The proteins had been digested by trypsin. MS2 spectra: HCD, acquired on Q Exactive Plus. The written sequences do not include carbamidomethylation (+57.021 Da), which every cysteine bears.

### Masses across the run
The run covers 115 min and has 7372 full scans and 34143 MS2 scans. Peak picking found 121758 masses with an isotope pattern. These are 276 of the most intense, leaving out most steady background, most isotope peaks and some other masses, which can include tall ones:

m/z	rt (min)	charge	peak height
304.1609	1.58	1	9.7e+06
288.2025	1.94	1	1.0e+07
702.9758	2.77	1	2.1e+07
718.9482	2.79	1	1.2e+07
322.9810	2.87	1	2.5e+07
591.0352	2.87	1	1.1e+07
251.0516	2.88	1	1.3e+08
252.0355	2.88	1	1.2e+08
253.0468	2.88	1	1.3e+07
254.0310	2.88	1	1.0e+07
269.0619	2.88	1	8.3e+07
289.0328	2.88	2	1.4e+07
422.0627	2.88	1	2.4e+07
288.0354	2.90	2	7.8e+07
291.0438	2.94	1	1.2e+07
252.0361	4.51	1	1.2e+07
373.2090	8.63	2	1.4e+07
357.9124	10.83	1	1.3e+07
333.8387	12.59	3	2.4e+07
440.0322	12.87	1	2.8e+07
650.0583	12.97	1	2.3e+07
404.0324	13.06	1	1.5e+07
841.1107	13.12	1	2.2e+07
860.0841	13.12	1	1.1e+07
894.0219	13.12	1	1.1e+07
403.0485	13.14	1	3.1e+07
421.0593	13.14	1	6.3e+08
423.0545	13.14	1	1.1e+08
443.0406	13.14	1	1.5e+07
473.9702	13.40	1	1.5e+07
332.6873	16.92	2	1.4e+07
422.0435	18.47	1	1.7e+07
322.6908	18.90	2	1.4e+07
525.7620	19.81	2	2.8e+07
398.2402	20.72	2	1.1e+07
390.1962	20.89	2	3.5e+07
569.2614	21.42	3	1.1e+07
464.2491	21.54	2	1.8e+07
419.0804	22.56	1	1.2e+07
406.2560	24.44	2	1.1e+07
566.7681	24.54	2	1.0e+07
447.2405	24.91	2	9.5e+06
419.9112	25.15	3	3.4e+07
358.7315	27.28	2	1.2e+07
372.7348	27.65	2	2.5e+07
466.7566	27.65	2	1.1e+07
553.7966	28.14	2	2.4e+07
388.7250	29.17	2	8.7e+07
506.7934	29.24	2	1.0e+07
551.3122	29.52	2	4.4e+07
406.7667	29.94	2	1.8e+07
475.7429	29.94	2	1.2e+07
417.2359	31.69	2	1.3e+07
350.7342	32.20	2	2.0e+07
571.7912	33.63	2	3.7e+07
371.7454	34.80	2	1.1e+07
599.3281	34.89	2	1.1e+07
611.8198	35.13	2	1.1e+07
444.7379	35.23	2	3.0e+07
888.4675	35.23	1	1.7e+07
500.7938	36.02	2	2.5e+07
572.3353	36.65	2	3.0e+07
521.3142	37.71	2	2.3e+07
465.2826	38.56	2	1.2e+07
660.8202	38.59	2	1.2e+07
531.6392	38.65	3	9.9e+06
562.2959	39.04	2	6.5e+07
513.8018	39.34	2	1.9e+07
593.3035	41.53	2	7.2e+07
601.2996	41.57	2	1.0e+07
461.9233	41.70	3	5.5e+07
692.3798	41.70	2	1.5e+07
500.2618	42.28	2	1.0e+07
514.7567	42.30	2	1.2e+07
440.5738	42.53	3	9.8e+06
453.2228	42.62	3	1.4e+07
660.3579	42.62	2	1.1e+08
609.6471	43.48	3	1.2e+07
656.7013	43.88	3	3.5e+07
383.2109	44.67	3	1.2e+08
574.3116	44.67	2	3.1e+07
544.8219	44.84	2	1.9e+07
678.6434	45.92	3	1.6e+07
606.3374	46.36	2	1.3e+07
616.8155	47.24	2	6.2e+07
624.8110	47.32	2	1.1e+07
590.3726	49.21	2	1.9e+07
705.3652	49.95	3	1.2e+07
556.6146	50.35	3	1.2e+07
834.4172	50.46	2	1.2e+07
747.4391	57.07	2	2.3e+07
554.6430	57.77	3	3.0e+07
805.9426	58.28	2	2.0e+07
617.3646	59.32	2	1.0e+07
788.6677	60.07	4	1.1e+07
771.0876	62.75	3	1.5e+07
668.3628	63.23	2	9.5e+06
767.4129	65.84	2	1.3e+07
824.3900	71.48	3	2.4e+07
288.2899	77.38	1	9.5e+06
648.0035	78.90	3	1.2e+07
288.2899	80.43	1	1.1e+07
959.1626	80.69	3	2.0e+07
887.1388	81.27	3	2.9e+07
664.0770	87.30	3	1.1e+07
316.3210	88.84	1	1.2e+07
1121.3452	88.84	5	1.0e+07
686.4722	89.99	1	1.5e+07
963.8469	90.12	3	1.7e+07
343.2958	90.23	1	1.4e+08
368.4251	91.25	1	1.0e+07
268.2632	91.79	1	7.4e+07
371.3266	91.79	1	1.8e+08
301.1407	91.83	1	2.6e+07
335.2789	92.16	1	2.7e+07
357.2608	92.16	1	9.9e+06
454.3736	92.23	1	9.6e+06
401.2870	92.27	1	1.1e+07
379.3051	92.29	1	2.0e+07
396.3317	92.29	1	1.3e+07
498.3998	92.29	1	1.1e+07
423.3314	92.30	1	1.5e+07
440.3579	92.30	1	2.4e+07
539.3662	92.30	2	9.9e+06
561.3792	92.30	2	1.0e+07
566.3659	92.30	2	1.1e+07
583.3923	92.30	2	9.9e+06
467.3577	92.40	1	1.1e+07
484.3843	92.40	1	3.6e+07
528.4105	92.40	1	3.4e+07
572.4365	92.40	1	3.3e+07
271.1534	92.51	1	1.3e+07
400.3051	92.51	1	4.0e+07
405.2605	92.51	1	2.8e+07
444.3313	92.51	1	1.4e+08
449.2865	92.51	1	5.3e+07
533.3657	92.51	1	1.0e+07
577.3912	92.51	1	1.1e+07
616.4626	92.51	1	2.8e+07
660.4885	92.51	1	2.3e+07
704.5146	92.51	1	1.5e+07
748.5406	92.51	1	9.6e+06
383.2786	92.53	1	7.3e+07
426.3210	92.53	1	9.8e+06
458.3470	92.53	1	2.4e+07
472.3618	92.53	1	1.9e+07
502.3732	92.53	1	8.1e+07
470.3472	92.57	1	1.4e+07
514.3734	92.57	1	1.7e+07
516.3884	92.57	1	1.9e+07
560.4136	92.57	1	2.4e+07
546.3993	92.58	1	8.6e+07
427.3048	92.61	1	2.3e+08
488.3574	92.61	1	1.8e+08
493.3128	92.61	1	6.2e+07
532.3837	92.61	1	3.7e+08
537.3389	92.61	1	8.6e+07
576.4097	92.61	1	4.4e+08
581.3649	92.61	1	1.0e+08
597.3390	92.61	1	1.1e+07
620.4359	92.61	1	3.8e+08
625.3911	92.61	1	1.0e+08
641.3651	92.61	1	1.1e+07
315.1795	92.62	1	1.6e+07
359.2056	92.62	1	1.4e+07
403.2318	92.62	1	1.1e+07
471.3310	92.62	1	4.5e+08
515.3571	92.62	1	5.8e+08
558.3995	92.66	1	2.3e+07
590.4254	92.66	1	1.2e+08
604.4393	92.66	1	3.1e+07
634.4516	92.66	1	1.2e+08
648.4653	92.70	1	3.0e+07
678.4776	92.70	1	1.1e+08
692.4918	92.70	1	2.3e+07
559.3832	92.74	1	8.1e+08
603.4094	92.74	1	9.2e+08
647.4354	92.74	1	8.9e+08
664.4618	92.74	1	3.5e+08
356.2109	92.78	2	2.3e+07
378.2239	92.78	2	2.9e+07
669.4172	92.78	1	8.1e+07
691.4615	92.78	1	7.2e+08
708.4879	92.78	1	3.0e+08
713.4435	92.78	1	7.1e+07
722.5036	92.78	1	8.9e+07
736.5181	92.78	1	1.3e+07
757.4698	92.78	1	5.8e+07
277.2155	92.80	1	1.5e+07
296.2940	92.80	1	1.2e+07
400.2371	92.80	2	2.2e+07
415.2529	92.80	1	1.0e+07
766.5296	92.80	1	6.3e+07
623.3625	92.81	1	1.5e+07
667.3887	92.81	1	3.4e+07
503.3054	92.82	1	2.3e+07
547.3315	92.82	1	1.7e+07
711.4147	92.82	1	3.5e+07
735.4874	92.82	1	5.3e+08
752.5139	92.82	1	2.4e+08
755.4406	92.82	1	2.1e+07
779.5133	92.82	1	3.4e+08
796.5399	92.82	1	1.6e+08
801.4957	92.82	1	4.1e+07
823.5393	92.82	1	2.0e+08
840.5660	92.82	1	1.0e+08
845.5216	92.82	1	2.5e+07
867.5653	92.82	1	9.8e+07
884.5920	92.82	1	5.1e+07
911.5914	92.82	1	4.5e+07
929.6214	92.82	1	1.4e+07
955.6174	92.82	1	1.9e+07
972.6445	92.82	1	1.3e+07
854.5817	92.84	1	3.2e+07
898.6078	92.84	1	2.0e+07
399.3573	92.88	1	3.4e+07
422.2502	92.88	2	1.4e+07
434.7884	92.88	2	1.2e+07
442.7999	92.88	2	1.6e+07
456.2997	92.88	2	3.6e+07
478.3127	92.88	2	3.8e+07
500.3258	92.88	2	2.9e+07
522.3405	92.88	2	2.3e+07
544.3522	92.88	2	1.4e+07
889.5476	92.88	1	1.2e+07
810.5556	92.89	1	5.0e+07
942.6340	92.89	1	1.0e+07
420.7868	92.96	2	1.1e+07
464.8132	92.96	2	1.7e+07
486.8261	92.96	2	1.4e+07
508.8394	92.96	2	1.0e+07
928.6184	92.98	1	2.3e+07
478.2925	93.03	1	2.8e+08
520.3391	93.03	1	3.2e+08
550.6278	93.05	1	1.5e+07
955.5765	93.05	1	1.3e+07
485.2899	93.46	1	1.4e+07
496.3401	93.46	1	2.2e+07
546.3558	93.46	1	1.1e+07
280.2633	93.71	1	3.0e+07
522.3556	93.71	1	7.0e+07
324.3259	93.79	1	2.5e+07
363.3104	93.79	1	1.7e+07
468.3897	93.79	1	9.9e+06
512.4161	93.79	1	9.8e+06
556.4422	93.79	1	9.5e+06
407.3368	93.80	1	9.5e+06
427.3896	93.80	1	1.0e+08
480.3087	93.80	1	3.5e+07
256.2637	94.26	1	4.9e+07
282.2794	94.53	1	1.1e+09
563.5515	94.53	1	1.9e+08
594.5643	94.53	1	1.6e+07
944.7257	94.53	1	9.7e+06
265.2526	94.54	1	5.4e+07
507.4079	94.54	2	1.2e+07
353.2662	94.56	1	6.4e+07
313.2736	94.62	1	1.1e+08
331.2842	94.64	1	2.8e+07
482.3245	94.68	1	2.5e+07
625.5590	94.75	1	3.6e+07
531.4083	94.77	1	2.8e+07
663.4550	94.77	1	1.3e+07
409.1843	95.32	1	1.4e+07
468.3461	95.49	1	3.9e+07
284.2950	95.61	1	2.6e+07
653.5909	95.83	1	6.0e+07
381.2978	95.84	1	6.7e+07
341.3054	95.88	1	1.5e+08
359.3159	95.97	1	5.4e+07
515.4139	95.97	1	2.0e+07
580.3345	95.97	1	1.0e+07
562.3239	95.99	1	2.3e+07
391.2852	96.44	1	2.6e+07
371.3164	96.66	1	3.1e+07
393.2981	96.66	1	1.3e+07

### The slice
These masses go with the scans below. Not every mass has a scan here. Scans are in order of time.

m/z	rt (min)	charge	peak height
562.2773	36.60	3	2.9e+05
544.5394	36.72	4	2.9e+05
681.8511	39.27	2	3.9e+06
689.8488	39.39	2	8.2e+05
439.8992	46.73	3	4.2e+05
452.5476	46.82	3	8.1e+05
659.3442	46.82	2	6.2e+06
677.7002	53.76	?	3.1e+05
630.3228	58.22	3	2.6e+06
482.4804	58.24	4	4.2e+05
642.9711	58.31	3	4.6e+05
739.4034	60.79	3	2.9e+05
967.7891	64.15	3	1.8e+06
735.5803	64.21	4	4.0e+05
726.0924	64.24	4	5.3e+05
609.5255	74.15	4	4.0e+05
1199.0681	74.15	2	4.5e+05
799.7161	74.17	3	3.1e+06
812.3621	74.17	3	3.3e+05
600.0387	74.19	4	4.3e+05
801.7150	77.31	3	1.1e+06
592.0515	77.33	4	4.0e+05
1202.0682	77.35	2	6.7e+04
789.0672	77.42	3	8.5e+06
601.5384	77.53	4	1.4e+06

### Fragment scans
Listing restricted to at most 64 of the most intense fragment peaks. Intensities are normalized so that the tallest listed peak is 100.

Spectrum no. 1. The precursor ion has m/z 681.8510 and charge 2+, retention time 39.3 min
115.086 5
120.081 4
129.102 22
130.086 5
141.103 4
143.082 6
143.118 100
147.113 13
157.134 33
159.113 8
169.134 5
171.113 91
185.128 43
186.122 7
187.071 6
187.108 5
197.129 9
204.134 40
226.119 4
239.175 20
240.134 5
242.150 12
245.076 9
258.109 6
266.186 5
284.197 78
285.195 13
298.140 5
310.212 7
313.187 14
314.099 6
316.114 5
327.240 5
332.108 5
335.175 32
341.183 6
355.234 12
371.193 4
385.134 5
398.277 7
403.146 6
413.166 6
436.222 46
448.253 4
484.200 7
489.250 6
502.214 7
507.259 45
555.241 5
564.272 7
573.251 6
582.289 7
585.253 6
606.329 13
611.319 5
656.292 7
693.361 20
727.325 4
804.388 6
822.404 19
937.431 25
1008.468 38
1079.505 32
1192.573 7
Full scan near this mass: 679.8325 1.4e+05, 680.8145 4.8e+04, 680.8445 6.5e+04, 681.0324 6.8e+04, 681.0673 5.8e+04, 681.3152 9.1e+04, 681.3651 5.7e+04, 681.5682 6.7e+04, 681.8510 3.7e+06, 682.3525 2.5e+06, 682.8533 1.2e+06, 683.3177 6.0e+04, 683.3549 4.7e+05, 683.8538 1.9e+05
Match: no reliable match

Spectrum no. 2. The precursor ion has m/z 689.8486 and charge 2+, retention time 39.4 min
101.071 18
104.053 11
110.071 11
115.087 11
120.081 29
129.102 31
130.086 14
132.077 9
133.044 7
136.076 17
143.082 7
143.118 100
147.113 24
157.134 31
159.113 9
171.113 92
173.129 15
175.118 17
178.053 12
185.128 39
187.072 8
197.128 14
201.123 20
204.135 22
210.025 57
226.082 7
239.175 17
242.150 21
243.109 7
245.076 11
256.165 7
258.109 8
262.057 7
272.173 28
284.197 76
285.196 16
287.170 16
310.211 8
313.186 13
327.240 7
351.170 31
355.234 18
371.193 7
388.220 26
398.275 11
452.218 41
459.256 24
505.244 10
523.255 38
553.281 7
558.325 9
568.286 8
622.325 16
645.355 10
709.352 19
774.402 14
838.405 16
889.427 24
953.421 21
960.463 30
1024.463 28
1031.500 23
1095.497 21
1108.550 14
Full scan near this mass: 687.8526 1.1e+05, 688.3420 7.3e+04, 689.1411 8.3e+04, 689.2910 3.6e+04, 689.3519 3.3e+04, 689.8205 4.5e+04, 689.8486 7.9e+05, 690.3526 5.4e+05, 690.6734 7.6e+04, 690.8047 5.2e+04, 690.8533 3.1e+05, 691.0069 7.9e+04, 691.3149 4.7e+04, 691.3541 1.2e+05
Match: unassigned

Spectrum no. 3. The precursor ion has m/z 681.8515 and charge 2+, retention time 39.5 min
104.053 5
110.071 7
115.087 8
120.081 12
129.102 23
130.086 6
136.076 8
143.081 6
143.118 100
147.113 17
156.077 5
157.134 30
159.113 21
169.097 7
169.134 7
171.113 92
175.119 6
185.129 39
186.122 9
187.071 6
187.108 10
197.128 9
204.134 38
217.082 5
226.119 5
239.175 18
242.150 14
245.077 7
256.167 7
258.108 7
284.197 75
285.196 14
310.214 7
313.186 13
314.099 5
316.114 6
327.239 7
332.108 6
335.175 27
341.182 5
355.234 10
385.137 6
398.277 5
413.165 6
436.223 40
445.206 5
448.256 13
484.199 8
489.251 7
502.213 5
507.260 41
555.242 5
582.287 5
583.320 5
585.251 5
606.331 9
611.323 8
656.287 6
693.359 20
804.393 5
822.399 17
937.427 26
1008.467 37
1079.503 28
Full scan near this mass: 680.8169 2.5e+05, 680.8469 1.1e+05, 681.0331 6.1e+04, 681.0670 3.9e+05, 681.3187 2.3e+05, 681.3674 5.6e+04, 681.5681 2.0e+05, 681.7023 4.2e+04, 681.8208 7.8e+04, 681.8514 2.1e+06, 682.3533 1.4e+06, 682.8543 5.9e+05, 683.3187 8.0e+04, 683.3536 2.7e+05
Match: not identified

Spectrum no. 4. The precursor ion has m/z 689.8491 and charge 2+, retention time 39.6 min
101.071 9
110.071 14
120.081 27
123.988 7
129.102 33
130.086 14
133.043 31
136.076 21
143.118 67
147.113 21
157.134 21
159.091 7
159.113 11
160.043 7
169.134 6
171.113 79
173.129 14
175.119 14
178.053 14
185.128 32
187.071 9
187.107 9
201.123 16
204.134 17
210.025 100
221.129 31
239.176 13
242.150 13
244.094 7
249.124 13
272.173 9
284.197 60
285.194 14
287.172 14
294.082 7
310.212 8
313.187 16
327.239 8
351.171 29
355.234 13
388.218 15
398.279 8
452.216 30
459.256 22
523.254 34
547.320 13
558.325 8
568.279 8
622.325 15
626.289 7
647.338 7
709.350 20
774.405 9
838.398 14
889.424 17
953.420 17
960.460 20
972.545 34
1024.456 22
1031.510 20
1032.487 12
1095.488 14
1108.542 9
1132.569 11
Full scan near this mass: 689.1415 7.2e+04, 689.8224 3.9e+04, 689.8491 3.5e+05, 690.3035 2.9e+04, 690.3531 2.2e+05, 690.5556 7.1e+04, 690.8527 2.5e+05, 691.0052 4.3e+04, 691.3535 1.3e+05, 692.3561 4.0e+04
Match: no peptide assigned

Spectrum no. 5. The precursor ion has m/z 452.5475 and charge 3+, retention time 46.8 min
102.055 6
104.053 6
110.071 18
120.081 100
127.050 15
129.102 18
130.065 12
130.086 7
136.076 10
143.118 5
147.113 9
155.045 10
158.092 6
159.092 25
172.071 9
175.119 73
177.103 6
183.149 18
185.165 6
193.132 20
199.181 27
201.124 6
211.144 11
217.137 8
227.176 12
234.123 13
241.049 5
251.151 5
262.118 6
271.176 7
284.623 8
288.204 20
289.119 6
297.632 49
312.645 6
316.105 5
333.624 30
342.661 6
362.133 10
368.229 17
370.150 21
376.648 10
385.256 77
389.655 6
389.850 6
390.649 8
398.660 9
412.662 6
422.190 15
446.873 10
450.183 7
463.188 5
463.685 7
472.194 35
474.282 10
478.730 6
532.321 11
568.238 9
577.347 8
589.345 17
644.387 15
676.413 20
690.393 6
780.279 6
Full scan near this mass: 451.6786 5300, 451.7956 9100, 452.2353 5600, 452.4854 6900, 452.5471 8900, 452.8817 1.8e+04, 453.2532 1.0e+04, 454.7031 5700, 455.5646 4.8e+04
Match: GNEVLDTGFPIR + a calcium ion in place of two protons (+37.947 Da) (site open) [good]
Annotated peaks: 175.12 y1+, 288.20 y2+, 385.26 y3+, 193.13 y3++, 532.32 y4+, 589.35 y5+, 690.39 y6+, 422.19 y7++, 478.73 y8++, 172.07 b2+, 158.09 y1-NH3+, 271.18 y2-NH3+, 368.23 y3-NH3+, 155.05 b2-NH3+, 446.87 prec-NH3+++, 183.15 int PI-CO, 211.14 int PI, 102.06 imm E, 120.08 imm F

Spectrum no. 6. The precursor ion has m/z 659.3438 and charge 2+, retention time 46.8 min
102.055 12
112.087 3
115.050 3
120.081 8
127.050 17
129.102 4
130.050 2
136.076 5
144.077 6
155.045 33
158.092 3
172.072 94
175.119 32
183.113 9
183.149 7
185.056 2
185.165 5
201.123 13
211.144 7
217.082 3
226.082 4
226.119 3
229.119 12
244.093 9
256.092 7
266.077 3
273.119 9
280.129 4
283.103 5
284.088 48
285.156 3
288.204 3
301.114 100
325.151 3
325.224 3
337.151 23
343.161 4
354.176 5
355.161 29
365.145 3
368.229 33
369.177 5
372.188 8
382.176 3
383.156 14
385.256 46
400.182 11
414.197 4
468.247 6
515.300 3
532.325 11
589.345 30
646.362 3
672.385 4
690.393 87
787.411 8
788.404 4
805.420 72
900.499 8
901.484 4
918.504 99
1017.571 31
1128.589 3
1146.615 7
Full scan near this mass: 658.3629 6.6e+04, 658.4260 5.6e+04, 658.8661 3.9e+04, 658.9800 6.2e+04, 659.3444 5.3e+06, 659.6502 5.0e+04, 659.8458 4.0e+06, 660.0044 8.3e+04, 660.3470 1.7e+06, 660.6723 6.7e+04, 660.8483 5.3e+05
Against scan 5, the neutral mass is about 37.95 Da lighter. Shared peaks include scan 5's b2+, y1+, y2+, y3+, y4+, y5+ and y6+.
Match: GNEVLDTGFPIR [firm]
Annotated peaks: 175.12 y1+, 288.20 y2+, 385.26 y3+, 532.33 y4+, 589.35 y5+, 690.39 y6+, 805.42 y7+, 918.50 y8+, 1017.57 y9+, 1146.62 y10+, 172.07 b2+, 301.11 b3+, 400.18 b4+, 158.09 y1-NH3+, 368.23 y3-NH3+, 515.30 y4-NH3+, 672.39 y6-H2O+, 787.41 y7-H2O+, 900.50 y8-H2O+, 901.48 y8-NH3+, 155.05 b2-NH3+, 283.10 b3-H2O+, 284.09 b3-NH3+, 382.18 b4-H2O+, 383.16 b4-NH3+, 144.08 a2+, 273.12 a3+, 372.19 a4+, 183.15 int PI-CO, 201.12 int EV-CO, 211.14 int PI, 217.08 int DT, 226.08 int NE-H2O, 229.12 int EV, 244.09 int NE, 325.15 int NEV-H2O, 343.16 int NEV, 102.06 imm E, 112.09 imm R-NH3, 120.08 imm F

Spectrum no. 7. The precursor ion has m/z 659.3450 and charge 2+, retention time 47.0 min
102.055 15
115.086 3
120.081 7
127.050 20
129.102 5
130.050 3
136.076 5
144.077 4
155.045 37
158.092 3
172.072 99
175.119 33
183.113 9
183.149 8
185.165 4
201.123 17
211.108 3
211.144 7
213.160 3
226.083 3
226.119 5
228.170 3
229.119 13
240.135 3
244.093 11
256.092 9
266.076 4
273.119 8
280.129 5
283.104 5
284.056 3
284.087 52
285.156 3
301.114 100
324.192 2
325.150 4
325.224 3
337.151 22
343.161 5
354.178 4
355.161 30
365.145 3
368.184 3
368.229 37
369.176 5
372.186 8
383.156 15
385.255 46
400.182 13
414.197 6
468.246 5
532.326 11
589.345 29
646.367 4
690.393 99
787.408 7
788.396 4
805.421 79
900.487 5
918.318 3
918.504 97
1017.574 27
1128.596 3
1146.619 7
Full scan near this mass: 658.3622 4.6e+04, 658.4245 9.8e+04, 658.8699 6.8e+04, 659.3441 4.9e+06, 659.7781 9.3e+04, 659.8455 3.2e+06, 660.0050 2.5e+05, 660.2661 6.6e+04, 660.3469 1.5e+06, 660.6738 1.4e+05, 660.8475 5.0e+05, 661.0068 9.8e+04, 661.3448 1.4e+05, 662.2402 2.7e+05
Same precursor as scan 6 and at about the same time. Shared peaks include scan 6's y3+, y4+, y5+, y6+, y7+, y8+, y9+ and y10+.
Match: GNEVLDTGFPIR [firm]
Annotated peaks: 175.12 y1+, 385.26 y3+, 532.33 y4+, 589.35 y5+, 690.39 y6+, 805.42 y7+, 918.50 y8+, 1017.57 y9+, 1146.62 y10+, 172.07 b2+, 301.11 b3+, 400.18 b4+, 158.09 y1-NH3+, 368.23 y3-NH3+, 787.41 y7-H2O+, 788.40 y7-NH3+, 900.49 y8-H2O+, 1128.60 y10-H2O+, 155.05 b2-NH3+, 283.10 b3-H2O+, 284.09 b3-NH3+, 383.16 b4-NH3+, 144.08 a2+, 273.12 a3+, 372.19 a4+, 183.15 int PI-CO, 185.17 int VL-CO, 201.12 int EV-CO, 211.11 int EV-H2O, 211.14 int PI, 213.16 int VL, 226.08 int NE-H2O, 229.12 int EV, 244.09 int NE, 325.15 int NEV-H2O, 343.16 int NEV, 102.06 imm E, 120.08 imm F

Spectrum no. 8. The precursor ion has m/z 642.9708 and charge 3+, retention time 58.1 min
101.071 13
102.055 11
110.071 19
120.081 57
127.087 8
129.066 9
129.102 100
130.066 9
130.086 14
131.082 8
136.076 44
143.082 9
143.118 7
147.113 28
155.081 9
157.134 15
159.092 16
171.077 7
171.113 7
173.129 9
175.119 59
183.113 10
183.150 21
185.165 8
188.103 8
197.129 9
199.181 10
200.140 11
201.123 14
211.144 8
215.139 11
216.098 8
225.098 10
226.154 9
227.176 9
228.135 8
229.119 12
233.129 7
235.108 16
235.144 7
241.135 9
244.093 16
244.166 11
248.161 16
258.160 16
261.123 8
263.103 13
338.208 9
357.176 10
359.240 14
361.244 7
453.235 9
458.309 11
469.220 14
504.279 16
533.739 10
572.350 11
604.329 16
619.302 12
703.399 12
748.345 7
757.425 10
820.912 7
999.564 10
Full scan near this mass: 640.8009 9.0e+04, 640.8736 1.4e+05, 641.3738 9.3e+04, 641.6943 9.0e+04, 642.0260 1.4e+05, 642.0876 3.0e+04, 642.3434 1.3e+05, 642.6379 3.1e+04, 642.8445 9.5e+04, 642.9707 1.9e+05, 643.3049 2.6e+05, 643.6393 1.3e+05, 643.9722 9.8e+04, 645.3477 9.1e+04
Match: AKLEQTLDELEDSLER, carrying a calcium ion in place of two protons (+37.947 Da) at an undetermined site [tentative]
Annotated peaks: 175.12 y1+, 504.28 y4+, 619.30 y5+, 748.35 y6+, 200.14 b2+, 469.22 b8++, 533.74 b9++, 183.11 b2-NH3+, 101.07 imm Q, 102.06 imm E

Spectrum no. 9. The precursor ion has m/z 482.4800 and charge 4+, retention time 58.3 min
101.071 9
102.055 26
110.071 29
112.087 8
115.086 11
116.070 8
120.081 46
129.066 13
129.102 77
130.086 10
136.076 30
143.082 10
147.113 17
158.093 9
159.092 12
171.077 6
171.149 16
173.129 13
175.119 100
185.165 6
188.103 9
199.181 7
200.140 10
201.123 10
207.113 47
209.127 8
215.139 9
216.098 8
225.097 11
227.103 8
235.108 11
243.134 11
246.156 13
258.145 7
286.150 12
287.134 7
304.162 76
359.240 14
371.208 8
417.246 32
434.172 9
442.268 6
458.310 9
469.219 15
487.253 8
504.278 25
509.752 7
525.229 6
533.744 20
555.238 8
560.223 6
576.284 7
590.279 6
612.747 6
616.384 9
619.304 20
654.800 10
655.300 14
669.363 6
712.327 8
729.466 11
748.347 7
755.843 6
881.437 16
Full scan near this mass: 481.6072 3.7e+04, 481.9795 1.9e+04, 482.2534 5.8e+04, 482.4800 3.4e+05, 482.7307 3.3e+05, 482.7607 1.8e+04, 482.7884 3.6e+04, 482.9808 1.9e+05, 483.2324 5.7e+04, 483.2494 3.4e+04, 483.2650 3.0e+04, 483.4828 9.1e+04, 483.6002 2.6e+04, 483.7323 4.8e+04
Match: AKLEQTLDELEDSLER and a calcium ion in place of two protons (+37.947 Da), position not fixed by the fragments [good]
Annotated peaks: 175.12 y1+, 304.16 y2+, 417.25 y3+, 209.13 y3++, 504.28 y4+, 619.30 y5+, 748.35 y6+, 200.14 b2+, 442.27 b4+, 469.22 b8++, 533.74 b9++, 590.28 b10++, 654.80 b11++, 158.09 y1-NH3+, 286.15 y2-H2O+, 287.13 y2-NH3+, 487.25 y4-NH3+, 525.23 b9-NH3++, 101.07 imm Q, 102.06 imm E, 112.09 imm R-NH3, 655.30 b11++ M+1

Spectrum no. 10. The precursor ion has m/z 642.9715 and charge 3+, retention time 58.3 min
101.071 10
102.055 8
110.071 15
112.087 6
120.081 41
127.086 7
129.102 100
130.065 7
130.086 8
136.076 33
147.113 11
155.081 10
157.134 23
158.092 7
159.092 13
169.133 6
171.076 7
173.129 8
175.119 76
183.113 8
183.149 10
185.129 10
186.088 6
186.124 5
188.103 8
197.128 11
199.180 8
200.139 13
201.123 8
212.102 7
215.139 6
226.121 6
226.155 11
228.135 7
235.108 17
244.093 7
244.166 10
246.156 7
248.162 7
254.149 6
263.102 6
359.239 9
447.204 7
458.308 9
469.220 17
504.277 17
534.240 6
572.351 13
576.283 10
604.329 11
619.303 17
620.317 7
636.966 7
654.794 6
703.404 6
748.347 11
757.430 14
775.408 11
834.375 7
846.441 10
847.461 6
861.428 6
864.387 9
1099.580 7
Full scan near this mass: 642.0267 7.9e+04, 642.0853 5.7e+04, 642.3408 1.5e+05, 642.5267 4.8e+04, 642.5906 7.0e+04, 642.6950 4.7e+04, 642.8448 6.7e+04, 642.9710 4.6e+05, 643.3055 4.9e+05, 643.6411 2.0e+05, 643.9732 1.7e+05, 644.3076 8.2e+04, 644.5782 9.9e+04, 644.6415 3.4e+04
Match: AKLEQTLDELEDSLER, carrying a calcium ion in place of two protons (+37.947 Da) at an undetermined site [tentative]
Annotated peaks: 175.12 y1+, 504.28 y4+, 619.30 y5+, 748.35 y6+, 861.43 y7+, 864.39 y14++, 200.14 b2+, 469.22 b8++, 158.09 y1-NH3+, 183.11 b2-NH3+, 636.97 prec-H2O+++, 101.07 imm Q, 102.06 imm E, 112.09 imm R-NH3

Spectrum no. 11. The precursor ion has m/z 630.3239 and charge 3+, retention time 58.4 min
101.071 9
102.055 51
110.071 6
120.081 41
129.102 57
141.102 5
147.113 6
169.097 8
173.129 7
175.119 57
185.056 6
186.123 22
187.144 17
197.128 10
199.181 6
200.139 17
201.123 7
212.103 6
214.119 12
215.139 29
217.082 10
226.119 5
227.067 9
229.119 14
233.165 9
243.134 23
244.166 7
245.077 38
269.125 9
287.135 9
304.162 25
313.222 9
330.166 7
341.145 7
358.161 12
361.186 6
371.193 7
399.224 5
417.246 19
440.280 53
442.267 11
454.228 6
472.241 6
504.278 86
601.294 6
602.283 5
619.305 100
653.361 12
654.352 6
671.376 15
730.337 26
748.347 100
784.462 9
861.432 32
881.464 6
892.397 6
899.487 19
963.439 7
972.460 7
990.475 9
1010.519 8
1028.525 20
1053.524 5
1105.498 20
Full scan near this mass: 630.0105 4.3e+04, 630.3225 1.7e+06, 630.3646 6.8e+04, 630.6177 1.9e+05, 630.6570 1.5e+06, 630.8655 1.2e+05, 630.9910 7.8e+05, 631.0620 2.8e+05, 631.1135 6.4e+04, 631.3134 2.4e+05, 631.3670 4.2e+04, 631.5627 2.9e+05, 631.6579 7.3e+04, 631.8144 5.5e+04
Compared with scan 9, the neutral mass is about 37.94 Da lighter. Recurring here: scan 9's b2+, b4+, y1+, y2+, y3+, y4+, y5+ and y6+.
Match: AKLEQTLDELEDSLER [firm]
Annotated peaks: 175.12 y1+, 304.16 y2+, 417.25 y3+, 504.28 y4+, 619.31 y5+, 748.35 y6+, 861.43 y7+, 990.48 y8+, 1105.50 y9+, 200.14 b2+, 313.22 b3+, 442.27 b4+, 671.38 b6+, 784.46 b7+, 899.49 b8+, 1028.53 b9+, 287.14 y2-NH3+, 601.29 y5-H2O+, 602.28 y5-NH3+, 730.34 y6-H2O+, 972.46 y8-H2O+, 653.36 b6-H2O+, 654.35 b6-NH3+, 1010.52 b9-H2O+, 173.13 int SL-CO, 187.14 int TL-CO, 197.13 int TL-H2O, 201.12 int SL, 215.14 int TL, 217.08 int DE-CO, 227.07 int DE-H2O, 229.12 int LD, 243.13 int LE, 245.08 int DE, 330.17 int TLD, 358.16 int LDE, 371.19 int LEQ, 472.24 int LEQT, 101.07 imm Q, 102.06 imm E

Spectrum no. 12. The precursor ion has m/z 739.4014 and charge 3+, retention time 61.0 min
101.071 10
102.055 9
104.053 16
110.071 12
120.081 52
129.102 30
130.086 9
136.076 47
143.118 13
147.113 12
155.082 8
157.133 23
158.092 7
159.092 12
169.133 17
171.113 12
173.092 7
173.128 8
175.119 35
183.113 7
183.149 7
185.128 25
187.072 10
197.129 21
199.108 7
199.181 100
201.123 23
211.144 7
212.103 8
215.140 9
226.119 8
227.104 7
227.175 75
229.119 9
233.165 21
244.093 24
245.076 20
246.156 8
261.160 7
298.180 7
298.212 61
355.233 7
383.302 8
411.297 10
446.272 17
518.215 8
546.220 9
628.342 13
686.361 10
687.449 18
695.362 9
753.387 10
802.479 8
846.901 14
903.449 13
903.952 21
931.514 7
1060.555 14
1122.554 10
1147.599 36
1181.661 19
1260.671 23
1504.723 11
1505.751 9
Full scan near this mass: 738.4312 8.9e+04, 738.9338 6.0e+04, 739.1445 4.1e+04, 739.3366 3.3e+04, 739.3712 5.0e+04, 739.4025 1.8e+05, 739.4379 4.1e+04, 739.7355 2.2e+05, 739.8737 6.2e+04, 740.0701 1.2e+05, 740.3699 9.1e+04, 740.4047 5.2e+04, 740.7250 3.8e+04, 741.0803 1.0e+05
Match: IIAILGMDELSEEDKLTVAR [firm]
Annotated peaks: 175.12 y1+, 246.16 y2+, 446.27 y4+, 687.45 y6+, 802.48 y7+, 931.51 y8+, 1060.56 y9+, 1147.60 y10+, 1260.67 y11+, 695.36 y12++, 846.90 y15++, 903.45 y16++, 227.18 b2+, 298.21 b3+, 411.30 b4+, 158.09 y1-NH3+, 686.36 y12-H2O++, 199.18 a2+, 383.30 a4+, 143.12 int LG-CO, 157.13 int IA-CO, 171.11 int LG, 173.13 int LS-CO, 183.11 int LS-H2O, 185.13 int IA, 197.13 int LT-H2O, 201.12 int LS, 215.14 int LT, 245.08 int DE, 355.23 int AILG, 102.06 imm E, 104.05 imm M, 903.95 y16++ M+1

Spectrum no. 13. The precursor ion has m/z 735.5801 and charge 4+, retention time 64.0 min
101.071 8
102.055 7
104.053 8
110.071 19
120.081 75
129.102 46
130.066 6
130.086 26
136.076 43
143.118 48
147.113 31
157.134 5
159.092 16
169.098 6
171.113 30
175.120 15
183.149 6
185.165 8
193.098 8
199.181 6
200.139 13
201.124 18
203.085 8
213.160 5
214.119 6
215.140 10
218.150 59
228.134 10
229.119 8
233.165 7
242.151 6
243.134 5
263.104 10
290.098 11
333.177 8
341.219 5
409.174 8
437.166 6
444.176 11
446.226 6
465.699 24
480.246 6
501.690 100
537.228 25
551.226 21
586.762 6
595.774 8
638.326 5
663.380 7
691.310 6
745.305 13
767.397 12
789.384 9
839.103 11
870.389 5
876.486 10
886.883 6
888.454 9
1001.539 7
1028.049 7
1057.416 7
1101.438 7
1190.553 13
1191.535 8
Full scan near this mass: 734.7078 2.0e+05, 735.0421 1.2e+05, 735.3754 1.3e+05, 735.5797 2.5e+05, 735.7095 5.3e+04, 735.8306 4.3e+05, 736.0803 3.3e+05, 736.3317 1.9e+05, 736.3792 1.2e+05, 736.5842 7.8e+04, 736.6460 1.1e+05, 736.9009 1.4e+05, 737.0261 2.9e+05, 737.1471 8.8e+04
Match: GILGYTEDDVVSSDFIGDNHSSIFDAK + a potassium ion in place of a proton (+37.956 Da) (site open) [tentative]
Annotated peaks: 147.11 y1+, 218.15 y2+, 333.18 y3+, 480.25 y4+, 767.40 y7+, 1190.55 y11+, 595.77 y11++, 870.39 y16++, 171.11 b2+, 341.22 b4+, 129.10 y1-H2O+, 130.09 y1-NH3+, 200.14 y2-H2O+, 201.12 y2-NH3+, 143.12 a2+, 263.10 int DF, 290.10 int SSD, 437.17 int SSDF, 110.07 imm H, 120.08 imm F, 136.08 imm Y

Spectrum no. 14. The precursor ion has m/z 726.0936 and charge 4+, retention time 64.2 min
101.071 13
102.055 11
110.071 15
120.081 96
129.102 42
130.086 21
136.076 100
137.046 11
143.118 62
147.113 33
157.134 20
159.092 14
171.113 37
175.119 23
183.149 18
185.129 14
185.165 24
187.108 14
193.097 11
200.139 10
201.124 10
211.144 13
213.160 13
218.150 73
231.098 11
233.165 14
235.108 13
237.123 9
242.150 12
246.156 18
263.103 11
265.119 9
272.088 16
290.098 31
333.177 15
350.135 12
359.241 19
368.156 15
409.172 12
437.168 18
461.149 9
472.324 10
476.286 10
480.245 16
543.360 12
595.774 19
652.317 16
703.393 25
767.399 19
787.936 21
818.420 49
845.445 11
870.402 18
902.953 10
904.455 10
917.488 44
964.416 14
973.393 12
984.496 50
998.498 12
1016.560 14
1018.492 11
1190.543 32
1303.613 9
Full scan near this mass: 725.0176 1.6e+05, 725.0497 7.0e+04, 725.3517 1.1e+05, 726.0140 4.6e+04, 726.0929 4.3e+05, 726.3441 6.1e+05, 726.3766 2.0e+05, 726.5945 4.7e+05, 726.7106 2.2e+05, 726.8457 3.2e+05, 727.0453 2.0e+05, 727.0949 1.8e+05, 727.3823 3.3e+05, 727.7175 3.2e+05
Match: GILGYTEDDVVSSDFIGDNHSSIFDAK [good]
Annotated peaks: 147.11 y1+, 218.15 y2+, 333.18 y3+, 480.25 y4+, 767.40 y7+, 904.46 y8+, 1018.49 y9+, 1190.54 y11+, 595.77 y11++, 1303.61 y12+, 652.32 y12++, 870.40 y16++, 171.11 b2+, 964.42 b9+, 129.10 y1-H2O+, 130.09 y1-NH3+, 200.14 y2-H2O+, 201.12 y2-NH3+, 143.12 a2+, 187.11 int VS, 231.10 int TE, 235.11 int DF-CO, 237.12 int YT-CO, 263.10 int DF, 265.12 int YT, 272.09 int SSD-H2O, 290.10 int SSD, 350.14 int SDF, 437.17 int SSDF, 461.15 int TEDD, 102.06 imm E, 110.07 imm H, 120.08 imm F, 136.08 imm Y

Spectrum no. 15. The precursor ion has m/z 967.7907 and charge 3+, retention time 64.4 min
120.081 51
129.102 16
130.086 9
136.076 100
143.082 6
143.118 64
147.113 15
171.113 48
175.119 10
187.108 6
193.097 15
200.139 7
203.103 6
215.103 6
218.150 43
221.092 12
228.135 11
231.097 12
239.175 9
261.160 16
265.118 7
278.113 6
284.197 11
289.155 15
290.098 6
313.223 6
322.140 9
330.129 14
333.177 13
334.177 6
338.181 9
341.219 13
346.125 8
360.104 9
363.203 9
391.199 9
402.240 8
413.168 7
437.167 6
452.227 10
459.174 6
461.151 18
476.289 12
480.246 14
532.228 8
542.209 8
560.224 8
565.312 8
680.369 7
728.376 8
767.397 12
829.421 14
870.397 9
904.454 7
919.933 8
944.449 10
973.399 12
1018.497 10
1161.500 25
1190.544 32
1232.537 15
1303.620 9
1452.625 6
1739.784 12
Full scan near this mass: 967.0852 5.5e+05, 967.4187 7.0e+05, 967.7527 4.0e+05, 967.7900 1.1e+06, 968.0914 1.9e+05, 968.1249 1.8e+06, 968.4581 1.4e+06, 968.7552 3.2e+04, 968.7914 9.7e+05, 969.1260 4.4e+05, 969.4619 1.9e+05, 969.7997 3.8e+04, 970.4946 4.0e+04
Same neutral mass as scan 14, at another charge and at about the same time. Recurring here: scan 14's y3+, y4+, y7+, y8+, y9+, y11+, y12+ and y16++.
Match: GILGYTEDDVVSSDFIGDNHSSIFDAK [firm]
Annotated peaks: 147.11 y1+, 218.15 y2+, 333.18 y3+, 480.25 y4+, 680.37 y6+, 767.40 y7+, 904.45 y8+, 1018.50 y9+, 1190.54 y11+, 1303.62 y12+, 1739.78 y16+, 870.40 y16++, 919.93 y17++, 171.11 b2+, 284.20 b3+, 341.22 b4+, 129.10 y1-H2O+, 130.09 y1-NH3+, 200.14 y2-H2O+, 143.12 a2+, 313.22 a4+, 187.11 int VS, 193.10 int GY-CO, 203.10 int TE-CO, 215.10 int DV, 221.09 int GY, 231.10 int TE, 261.16 int FI, 265.12 int YT, 290.10 int SSD, 322.14 int GYT, 330.13 int DDV, 334.18 int LGY, 346.13 int TED, 360.10 int EDD, 437.17 int SSDF, 459.17 int EDDV, 461.15 int TEDD, 120.08 imm F, 136.08 imm Y

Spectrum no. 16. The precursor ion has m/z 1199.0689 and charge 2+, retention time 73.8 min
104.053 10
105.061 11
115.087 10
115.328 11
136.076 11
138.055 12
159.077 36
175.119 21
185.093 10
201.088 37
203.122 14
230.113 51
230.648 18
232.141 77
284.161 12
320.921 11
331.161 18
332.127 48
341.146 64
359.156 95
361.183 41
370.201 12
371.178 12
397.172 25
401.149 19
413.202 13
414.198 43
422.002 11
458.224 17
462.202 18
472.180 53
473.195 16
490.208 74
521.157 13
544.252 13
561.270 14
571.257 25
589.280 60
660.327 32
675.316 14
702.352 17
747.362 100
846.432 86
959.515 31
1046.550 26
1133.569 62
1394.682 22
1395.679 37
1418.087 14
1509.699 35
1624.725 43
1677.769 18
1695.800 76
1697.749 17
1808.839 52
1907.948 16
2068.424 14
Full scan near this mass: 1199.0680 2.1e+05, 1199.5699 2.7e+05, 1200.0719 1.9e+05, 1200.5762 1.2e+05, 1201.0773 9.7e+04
Match: SAAEMVLADDNFSSIVSAVEEGR [firm]
Annotated peaks: 175.12 y1+, 232.14 y2+, 361.18 y3+, 660.33 y6+, 747.36 y7+, 846.43 y8+, 959.52 y9+, 1046.55 y10+, 1133.57 y11+, 1394.68 y13+, 1509.70 y14+, 1624.73 y15+, 1695.80 y16+, 1907.95 y18+, 159.08 b2+, 230.11 b3+, 359.16 b4+, 702.35 b7+, 1808.84 b18+, 473.20 y4-NH3+, 1677.77 y16-H2O+, 341.15 b4-H2O+, 472.18 b5-H2O+, 571.26 b6-H2O+, 331.16 a4+, 201.09 int AE, 332.13 int AEM, 104.05 imm M, 1395.68 y13+ M+1

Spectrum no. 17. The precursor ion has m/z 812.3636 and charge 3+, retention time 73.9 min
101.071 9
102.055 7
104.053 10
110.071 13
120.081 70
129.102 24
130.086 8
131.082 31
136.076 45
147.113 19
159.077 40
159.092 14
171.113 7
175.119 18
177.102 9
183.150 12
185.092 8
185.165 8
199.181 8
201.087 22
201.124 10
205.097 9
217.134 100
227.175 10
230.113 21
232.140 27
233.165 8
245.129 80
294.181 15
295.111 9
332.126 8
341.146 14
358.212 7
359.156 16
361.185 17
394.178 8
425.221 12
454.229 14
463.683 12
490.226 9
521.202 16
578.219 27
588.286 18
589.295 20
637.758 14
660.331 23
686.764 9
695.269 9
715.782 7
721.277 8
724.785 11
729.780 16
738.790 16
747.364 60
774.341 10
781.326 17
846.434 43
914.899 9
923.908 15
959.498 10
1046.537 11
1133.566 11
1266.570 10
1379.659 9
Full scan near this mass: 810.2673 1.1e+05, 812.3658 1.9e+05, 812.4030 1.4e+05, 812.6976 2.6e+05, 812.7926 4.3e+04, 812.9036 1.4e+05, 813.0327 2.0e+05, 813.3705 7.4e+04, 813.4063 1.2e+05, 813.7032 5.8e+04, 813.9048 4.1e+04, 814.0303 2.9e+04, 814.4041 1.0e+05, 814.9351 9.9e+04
Relative to scan 16, the neutral mass is about 37.95 Da heavier. Recurring here: scan 16's y1+, y2+, y3+, y6+, y7+, y8+, y10+ and y11+.
Match: SAAEMVLADDNFSSIVSAVEEGR and a calcium ion in place of two protons (+37.947 Da), position not fixed by the fragments [good]
Annotated peaks: 175.12 y1+, 232.14 y2+, 361.19 y3+, 490.23 y4+, 589.30 y5+, 660.33 y6+, 747.36 y7+, 846.43 y8+, 1046.54 y10+, 1133.57 y11+, 774.34 y14++, 923.91 y17++, 159.08 b2+, 230.11 b3+, 359.16 b4+, 914.90 y17-H2O++, 341.15 b4-H2O+, 131.08 a2+, 171.11 int AV, 201.09 int AE, 201.12 int SI, 332.13 int AEM, 102.06 imm E, 104.05 imm M, 120.08 imm F

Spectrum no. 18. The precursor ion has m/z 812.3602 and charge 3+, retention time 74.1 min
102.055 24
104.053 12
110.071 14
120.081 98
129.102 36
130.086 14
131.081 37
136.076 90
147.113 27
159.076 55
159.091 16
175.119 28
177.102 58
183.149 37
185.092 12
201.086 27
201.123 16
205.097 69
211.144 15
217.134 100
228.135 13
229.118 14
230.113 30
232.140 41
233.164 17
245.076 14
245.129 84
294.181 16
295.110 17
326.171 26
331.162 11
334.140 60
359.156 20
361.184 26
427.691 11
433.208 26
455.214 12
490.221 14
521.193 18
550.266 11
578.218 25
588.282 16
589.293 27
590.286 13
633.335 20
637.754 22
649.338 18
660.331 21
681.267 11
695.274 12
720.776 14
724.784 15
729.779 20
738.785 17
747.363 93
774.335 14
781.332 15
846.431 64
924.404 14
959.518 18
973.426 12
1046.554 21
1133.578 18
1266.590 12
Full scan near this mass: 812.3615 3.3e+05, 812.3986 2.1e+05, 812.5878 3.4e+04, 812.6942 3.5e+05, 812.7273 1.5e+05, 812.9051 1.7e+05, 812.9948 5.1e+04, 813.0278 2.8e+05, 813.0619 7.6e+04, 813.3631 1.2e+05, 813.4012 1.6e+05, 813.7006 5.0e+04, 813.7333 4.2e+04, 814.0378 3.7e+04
The same precursor as scan 17 and at about the same time. The peaks in common include that scan's y4+, y5+, y6+, y7+, y8+, y10+, y11+ and y14++.
Match: SAAEMVLADDNFSSIVSAVEEGR, carrying a calcium ion in place of two protons (+37.947 Da) at an undetermined site [good]
Annotated peaks: 175.12 y1+, 232.14 y2+, 361.18 y3+, 490.22 y4+, 589.29 y5+, 660.33 y6+, 747.36 y7+, 846.43 y8+, 959.52 y9+, 1046.55 y10+, 1133.58 y11+, 774.34 y14++, 159.08 b2+, 230.11 b3+, 359.16 b4+, 131.08 a2+, 331.16 a4+, 102.06 imm E, 104.05 imm M, 120.08 imm F

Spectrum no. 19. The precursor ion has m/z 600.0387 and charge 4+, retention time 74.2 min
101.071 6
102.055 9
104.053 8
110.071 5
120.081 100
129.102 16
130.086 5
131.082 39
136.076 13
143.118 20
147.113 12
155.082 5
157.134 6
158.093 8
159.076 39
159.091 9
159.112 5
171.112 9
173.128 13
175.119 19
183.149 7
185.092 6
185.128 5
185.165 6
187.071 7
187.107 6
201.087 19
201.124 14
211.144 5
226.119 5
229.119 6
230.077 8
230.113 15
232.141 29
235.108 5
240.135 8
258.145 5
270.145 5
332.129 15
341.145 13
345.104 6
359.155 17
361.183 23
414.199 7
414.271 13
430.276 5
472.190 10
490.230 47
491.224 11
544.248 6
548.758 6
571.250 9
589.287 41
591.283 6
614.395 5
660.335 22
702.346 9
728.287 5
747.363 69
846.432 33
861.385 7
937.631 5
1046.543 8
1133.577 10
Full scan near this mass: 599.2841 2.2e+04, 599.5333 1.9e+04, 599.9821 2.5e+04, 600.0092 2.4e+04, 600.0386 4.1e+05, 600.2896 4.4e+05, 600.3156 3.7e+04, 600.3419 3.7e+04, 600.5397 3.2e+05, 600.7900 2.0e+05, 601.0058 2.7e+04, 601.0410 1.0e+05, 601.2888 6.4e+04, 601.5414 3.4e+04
Same neutral mass as scan 16, in a different charge state and at about the same time. Recurring here: that scan's y1+, y2+, y3+, y6+, y7+, y8+, y10+ and y11+.
Match: SAAEMVLADDNFSSIVSAVEEGR [firm]
Annotated peaks: 175.12 y1+, 232.14 y2+, 361.18 y3+, 490.23 y4+, 589.29 y5+, 660.34 y6+, 747.36 y7+, 846.43 y8+, 1046.54 y10+, 1133.58 y11+, 159.08 b2+, 230.11 b3+, 359.16 b4+, 702.35 b7+, 158.09 y1-NH3+, 341.15 b4-H2O+, 472.19 b5-H2O+, 571.25 b6-H2O+, 131.08 a2+, 143.12 int AV-CO, 157.13 int LA-CO, 159.11 int VS-CO, 171.11 int AV, 173.13 int SI-CO, 185.13 int LA, 187.07 int AD, 187.11 int VS, 201.09 int AE, 201.12 int SI, 229.12 int VE, 230.08 int DN, 235.11 int FS, 240.14 int VSA-H2O, 258.15 int VSA, 332.13 int AEM, 345.10 int DDN, 102.06 imm E, 104.05 imm M, 120.08 imm F

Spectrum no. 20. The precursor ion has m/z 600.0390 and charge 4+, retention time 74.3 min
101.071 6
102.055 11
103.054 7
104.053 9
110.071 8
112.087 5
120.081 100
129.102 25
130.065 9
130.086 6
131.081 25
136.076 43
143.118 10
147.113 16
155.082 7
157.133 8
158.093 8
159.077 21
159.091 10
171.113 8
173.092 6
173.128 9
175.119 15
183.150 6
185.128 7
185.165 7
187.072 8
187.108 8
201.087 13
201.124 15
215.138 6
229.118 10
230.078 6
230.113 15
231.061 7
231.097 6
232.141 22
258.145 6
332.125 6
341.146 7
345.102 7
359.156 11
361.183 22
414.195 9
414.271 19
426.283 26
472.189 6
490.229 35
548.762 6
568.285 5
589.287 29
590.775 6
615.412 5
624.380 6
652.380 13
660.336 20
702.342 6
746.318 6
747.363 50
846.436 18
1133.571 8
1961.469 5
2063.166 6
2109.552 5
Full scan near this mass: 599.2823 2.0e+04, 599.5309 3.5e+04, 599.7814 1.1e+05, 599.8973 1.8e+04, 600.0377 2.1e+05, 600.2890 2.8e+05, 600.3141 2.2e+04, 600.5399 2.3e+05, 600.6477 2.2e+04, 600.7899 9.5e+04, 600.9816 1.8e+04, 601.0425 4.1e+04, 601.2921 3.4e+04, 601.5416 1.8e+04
The same precursor as scan 19 and at about the same time. Shared peaks include that scan's y2+, y3+, y4+, y5+, y6+, y7+, y8+ and y11+.
Match: SAAEMVLADDNFSSIVSAVEEGR [firm]
Annotated peaks: 175.12 y1+, 232.14 y2+, 361.18 y3+, 490.23 y4+, 589.29 y5+, 660.34 y6+, 747.36 y7+, 846.44 y8+, 1133.57 y11+, 159.08 b2+, 230.11 b3+, 359.16 b4+, 702.34 b7+, 158.09 y1-NH3+, 341.15 b4-H2O+, 472.19 b5-H2O+, 131.08 a2+, 143.12 int AV-CO, 157.13 int LA-CO, 171.11 int AV, 173.09 int AE-CO, 173.13 int SI-CO, 185.13 int LA, 187.07 int AD, 187.11 int VS, 201.09 int AE, 201.12 int SI, 229.12 int VE, 230.08 int DN, 231.06 int DD, 258.15 int VSA, 332.13 int AEM, 345.10 int DDN, 102.06 imm E, 104.05 imm M, 112.09 imm R-NH3, 120.08 imm F

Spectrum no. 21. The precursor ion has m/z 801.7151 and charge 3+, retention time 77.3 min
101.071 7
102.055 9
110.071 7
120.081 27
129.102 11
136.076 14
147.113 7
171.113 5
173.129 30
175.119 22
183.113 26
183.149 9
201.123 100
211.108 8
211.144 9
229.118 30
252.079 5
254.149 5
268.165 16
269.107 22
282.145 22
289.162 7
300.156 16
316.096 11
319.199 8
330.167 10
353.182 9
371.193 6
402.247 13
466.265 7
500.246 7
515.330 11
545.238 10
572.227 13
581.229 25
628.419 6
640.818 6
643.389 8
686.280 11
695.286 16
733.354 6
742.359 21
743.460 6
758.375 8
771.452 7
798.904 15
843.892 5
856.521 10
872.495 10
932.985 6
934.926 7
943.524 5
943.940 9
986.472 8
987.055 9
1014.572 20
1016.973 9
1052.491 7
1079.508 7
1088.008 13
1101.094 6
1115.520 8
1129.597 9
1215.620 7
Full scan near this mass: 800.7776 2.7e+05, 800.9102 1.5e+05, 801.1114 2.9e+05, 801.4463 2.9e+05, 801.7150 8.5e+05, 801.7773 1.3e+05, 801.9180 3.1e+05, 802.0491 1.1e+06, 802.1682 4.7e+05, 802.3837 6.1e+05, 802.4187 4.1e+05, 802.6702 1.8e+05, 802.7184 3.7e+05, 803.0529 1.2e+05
Match: EVAAFAQFGSDLDAATQQLLNR, carrying a calcium ion in place of two protons (+37.947 Da) at an undetermined site [good]
Annotated peaks: 175.12 y1+, 289.16 y2+, 402.25 y3+, 515.33 y4+, 643.39 y5+, 771.45 y6+, 872.50 y7+, 943.52 y8+, 1014.57 y9+, 1129.60 y10+, 843.89 y15++, 1016.97 y18++, 1052.49 y19++, 1088.01 y20++, 229.12 b2+, 300.16 b3+, 371.19 b4+, 934.93 y17-NH3++, 1079.51 y20-NH3++, 211.11 b2-H2O+, 282.15 b3-H2O+, 353.18 b4-H2O+, 500.25 b5-H2O+, 102.06 a1+, 201.12 a2+, 171.11 int VA, 101.07 imm Q, 120.08 imm F

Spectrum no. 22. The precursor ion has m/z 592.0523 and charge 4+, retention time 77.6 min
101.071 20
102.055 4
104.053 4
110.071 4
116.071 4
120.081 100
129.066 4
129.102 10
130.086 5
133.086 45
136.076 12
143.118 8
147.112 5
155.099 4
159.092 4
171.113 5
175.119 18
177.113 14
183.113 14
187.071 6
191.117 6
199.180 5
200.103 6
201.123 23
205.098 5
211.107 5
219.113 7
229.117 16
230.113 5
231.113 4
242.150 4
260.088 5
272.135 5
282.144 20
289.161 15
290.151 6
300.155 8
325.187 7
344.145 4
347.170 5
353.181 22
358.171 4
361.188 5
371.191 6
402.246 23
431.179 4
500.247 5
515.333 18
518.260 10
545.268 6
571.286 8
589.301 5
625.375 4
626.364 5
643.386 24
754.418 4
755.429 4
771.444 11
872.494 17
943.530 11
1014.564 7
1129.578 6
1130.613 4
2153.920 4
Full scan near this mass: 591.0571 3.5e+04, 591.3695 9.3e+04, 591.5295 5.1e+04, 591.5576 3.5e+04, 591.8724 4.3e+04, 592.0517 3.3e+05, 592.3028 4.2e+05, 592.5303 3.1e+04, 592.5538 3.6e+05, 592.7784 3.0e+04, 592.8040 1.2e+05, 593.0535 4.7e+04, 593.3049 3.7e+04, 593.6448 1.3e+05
Relative to scan 21, the neutral mass is about 37.94 Da lighter. Shared peaks include that scan's y2+, y3+, y4+, y5+, y6+, y7+, y8+ and y9+.
Match: EVAAFAQFGSDLDAATQQLLNR [firm]
Annotated peaks: 175.12 y1+, 289.16 y2+, 402.25 y3+, 515.33 y4+, 643.39 y5+, 771.44 y6+, 872.49 y7+, 943.53 y8+, 1014.56 y9+, 229.12 b2+, 300.16 b3+, 371.19 b4+, 518.26 b5+, 589.30 b6+, 272.14 y2-NH3+, 626.36 y5-NH3+, 754.42 y6-NH3+, 211.11 b2-H2O+, 282.14 b3-H2O+, 353.18 b4-H2O+, 500.25 b5-H2O+, 571.29 b6-H2O+, 102.06 a1+, 201.12 a2+, 143.12 int VA-CO, 171.11 int VA, 187.07 int DA, 191.12 int AF-CO, 200.10 int AQ, 205.10 int FG, 219.11 int AF, 230.11 int TQ, 242.15 int QL, 260.09 int GSD, 290.15 int AAF, 344.15 int DLD, 347.17 int FAQ, 358.17 int TQQ, 361.19 int AAFA, 431.18 int SDLD, 101.07 imm Q, 120.08 imm F

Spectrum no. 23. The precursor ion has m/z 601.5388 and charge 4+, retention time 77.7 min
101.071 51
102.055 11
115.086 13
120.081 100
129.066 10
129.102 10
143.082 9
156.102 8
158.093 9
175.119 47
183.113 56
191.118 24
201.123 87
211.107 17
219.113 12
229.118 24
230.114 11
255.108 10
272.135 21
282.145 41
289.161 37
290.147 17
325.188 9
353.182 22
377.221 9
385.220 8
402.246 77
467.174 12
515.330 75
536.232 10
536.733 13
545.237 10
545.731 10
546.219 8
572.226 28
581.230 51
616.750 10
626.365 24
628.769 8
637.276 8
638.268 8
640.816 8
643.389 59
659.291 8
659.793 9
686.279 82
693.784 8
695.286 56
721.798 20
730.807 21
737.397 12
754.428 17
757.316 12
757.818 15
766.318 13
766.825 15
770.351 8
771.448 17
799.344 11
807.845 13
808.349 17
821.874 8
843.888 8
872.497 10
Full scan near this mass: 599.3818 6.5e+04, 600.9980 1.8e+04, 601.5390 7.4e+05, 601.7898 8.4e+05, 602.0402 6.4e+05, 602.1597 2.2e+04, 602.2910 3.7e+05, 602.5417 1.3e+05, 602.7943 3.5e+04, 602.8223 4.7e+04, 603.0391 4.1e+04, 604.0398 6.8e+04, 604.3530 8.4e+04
Match: EVAAFAQFGSDLDAATQQLLNR + a calcium ion in place of two protons (+37.947 Da) (site open) [tentative]
Annotated peaks: 175.12 y1+, 289.16 y2+, 402.25 y3+, 515.33 y4+, 643.39 y5+, 771.45 y6+, 872.50 y7+, 770.35 y14++, 843.89 y15++, 229.12 b2+, 158.09 y1-NH3+, 272.14 y2-NH3+, 385.22 y3-NH3+, 626.37 y5-NH3+, 754.43 y6-NH3+, 211.11 b2-H2O+, 282.15 b3-H2O+, 353.18 b4-H2O+, 102.06 a1+, 201.12 a2+, 115.09 int AA-CO, 143.08 int AA, 191.12 int AF-CO, 219.11 int AF, 230.11 int TQ, 290.15 int AAF, 101.07 imm Q, 120.08 imm F

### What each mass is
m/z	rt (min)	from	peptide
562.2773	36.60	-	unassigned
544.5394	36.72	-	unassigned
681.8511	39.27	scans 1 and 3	unassigned
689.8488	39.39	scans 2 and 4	unassigned
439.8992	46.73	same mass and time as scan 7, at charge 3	GNEVLDTGFPIR
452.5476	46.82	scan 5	GNEVLDTGFPIR and a calcium ion in place of two protons (+37.947 Da), position not fixed by the fragments
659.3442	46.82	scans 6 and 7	GNEVLDTGFPIR
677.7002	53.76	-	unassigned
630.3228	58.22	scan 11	AKLEQTLDELEDSLER
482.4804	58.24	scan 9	AKLEQTLDELEDSLER plus a calcium ion in place of two protons (+37.947 Da), site not determined
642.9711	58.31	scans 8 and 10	AKLEQTLDELEDSLER with a calcium ion in place of two protons (+37.947 Da) (unlocalised) (only a guess)
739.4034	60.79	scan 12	IIAILGMDELSEEDKLTVAR
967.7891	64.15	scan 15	GILGYTEDDVVSSDFIGDNHSSIFDAK
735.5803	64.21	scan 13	GILGYTEDDVVSSDFIGDNHSSIFDAK plus a potassium ion in place of a proton (+37.956 Da), site not determined (only a guess)
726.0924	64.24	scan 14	GILGYTEDDVVSSDFIGDNHSSIFDAK
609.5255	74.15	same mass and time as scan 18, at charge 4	SAAEMVLADDNFSSIVSAVEEGR with a calcium ion in place of two protons (+37.947 Da); the site is not settled
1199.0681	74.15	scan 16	SAAEMVLADDNFSSIVSAVEEGR
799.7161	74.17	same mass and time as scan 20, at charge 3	SAAEMVLADDNFSSIVSAVEEGR
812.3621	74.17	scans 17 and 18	SAAEMVLADDNFSSIVSAVEEGR, carrying a calcium ion in place of two protons (+37.947 Da) at an undetermined site
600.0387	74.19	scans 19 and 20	SAAEMVLADDNFSSIVSAVEEGR
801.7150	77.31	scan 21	EVAAFAQFGSDLDAATQQLLNR with a calcium ion in place of two protons (+37.947 Da); the site is not settled
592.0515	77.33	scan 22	EVAAFAQFGSDLDAATQQLLNR
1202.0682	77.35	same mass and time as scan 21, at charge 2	EVAAFAQFGSDLDAATQQLLNR with a calcium ion in place of two protons (+37.947 Da); the site is not settled
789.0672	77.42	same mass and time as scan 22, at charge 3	EVAAFAQFGSDLDAATQQLLNR
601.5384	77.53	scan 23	EVAAFAQFGSDLDAATQQLLNR with a calcium ion in place of two protons (+37.947 Da); the site is not settled (only a guess)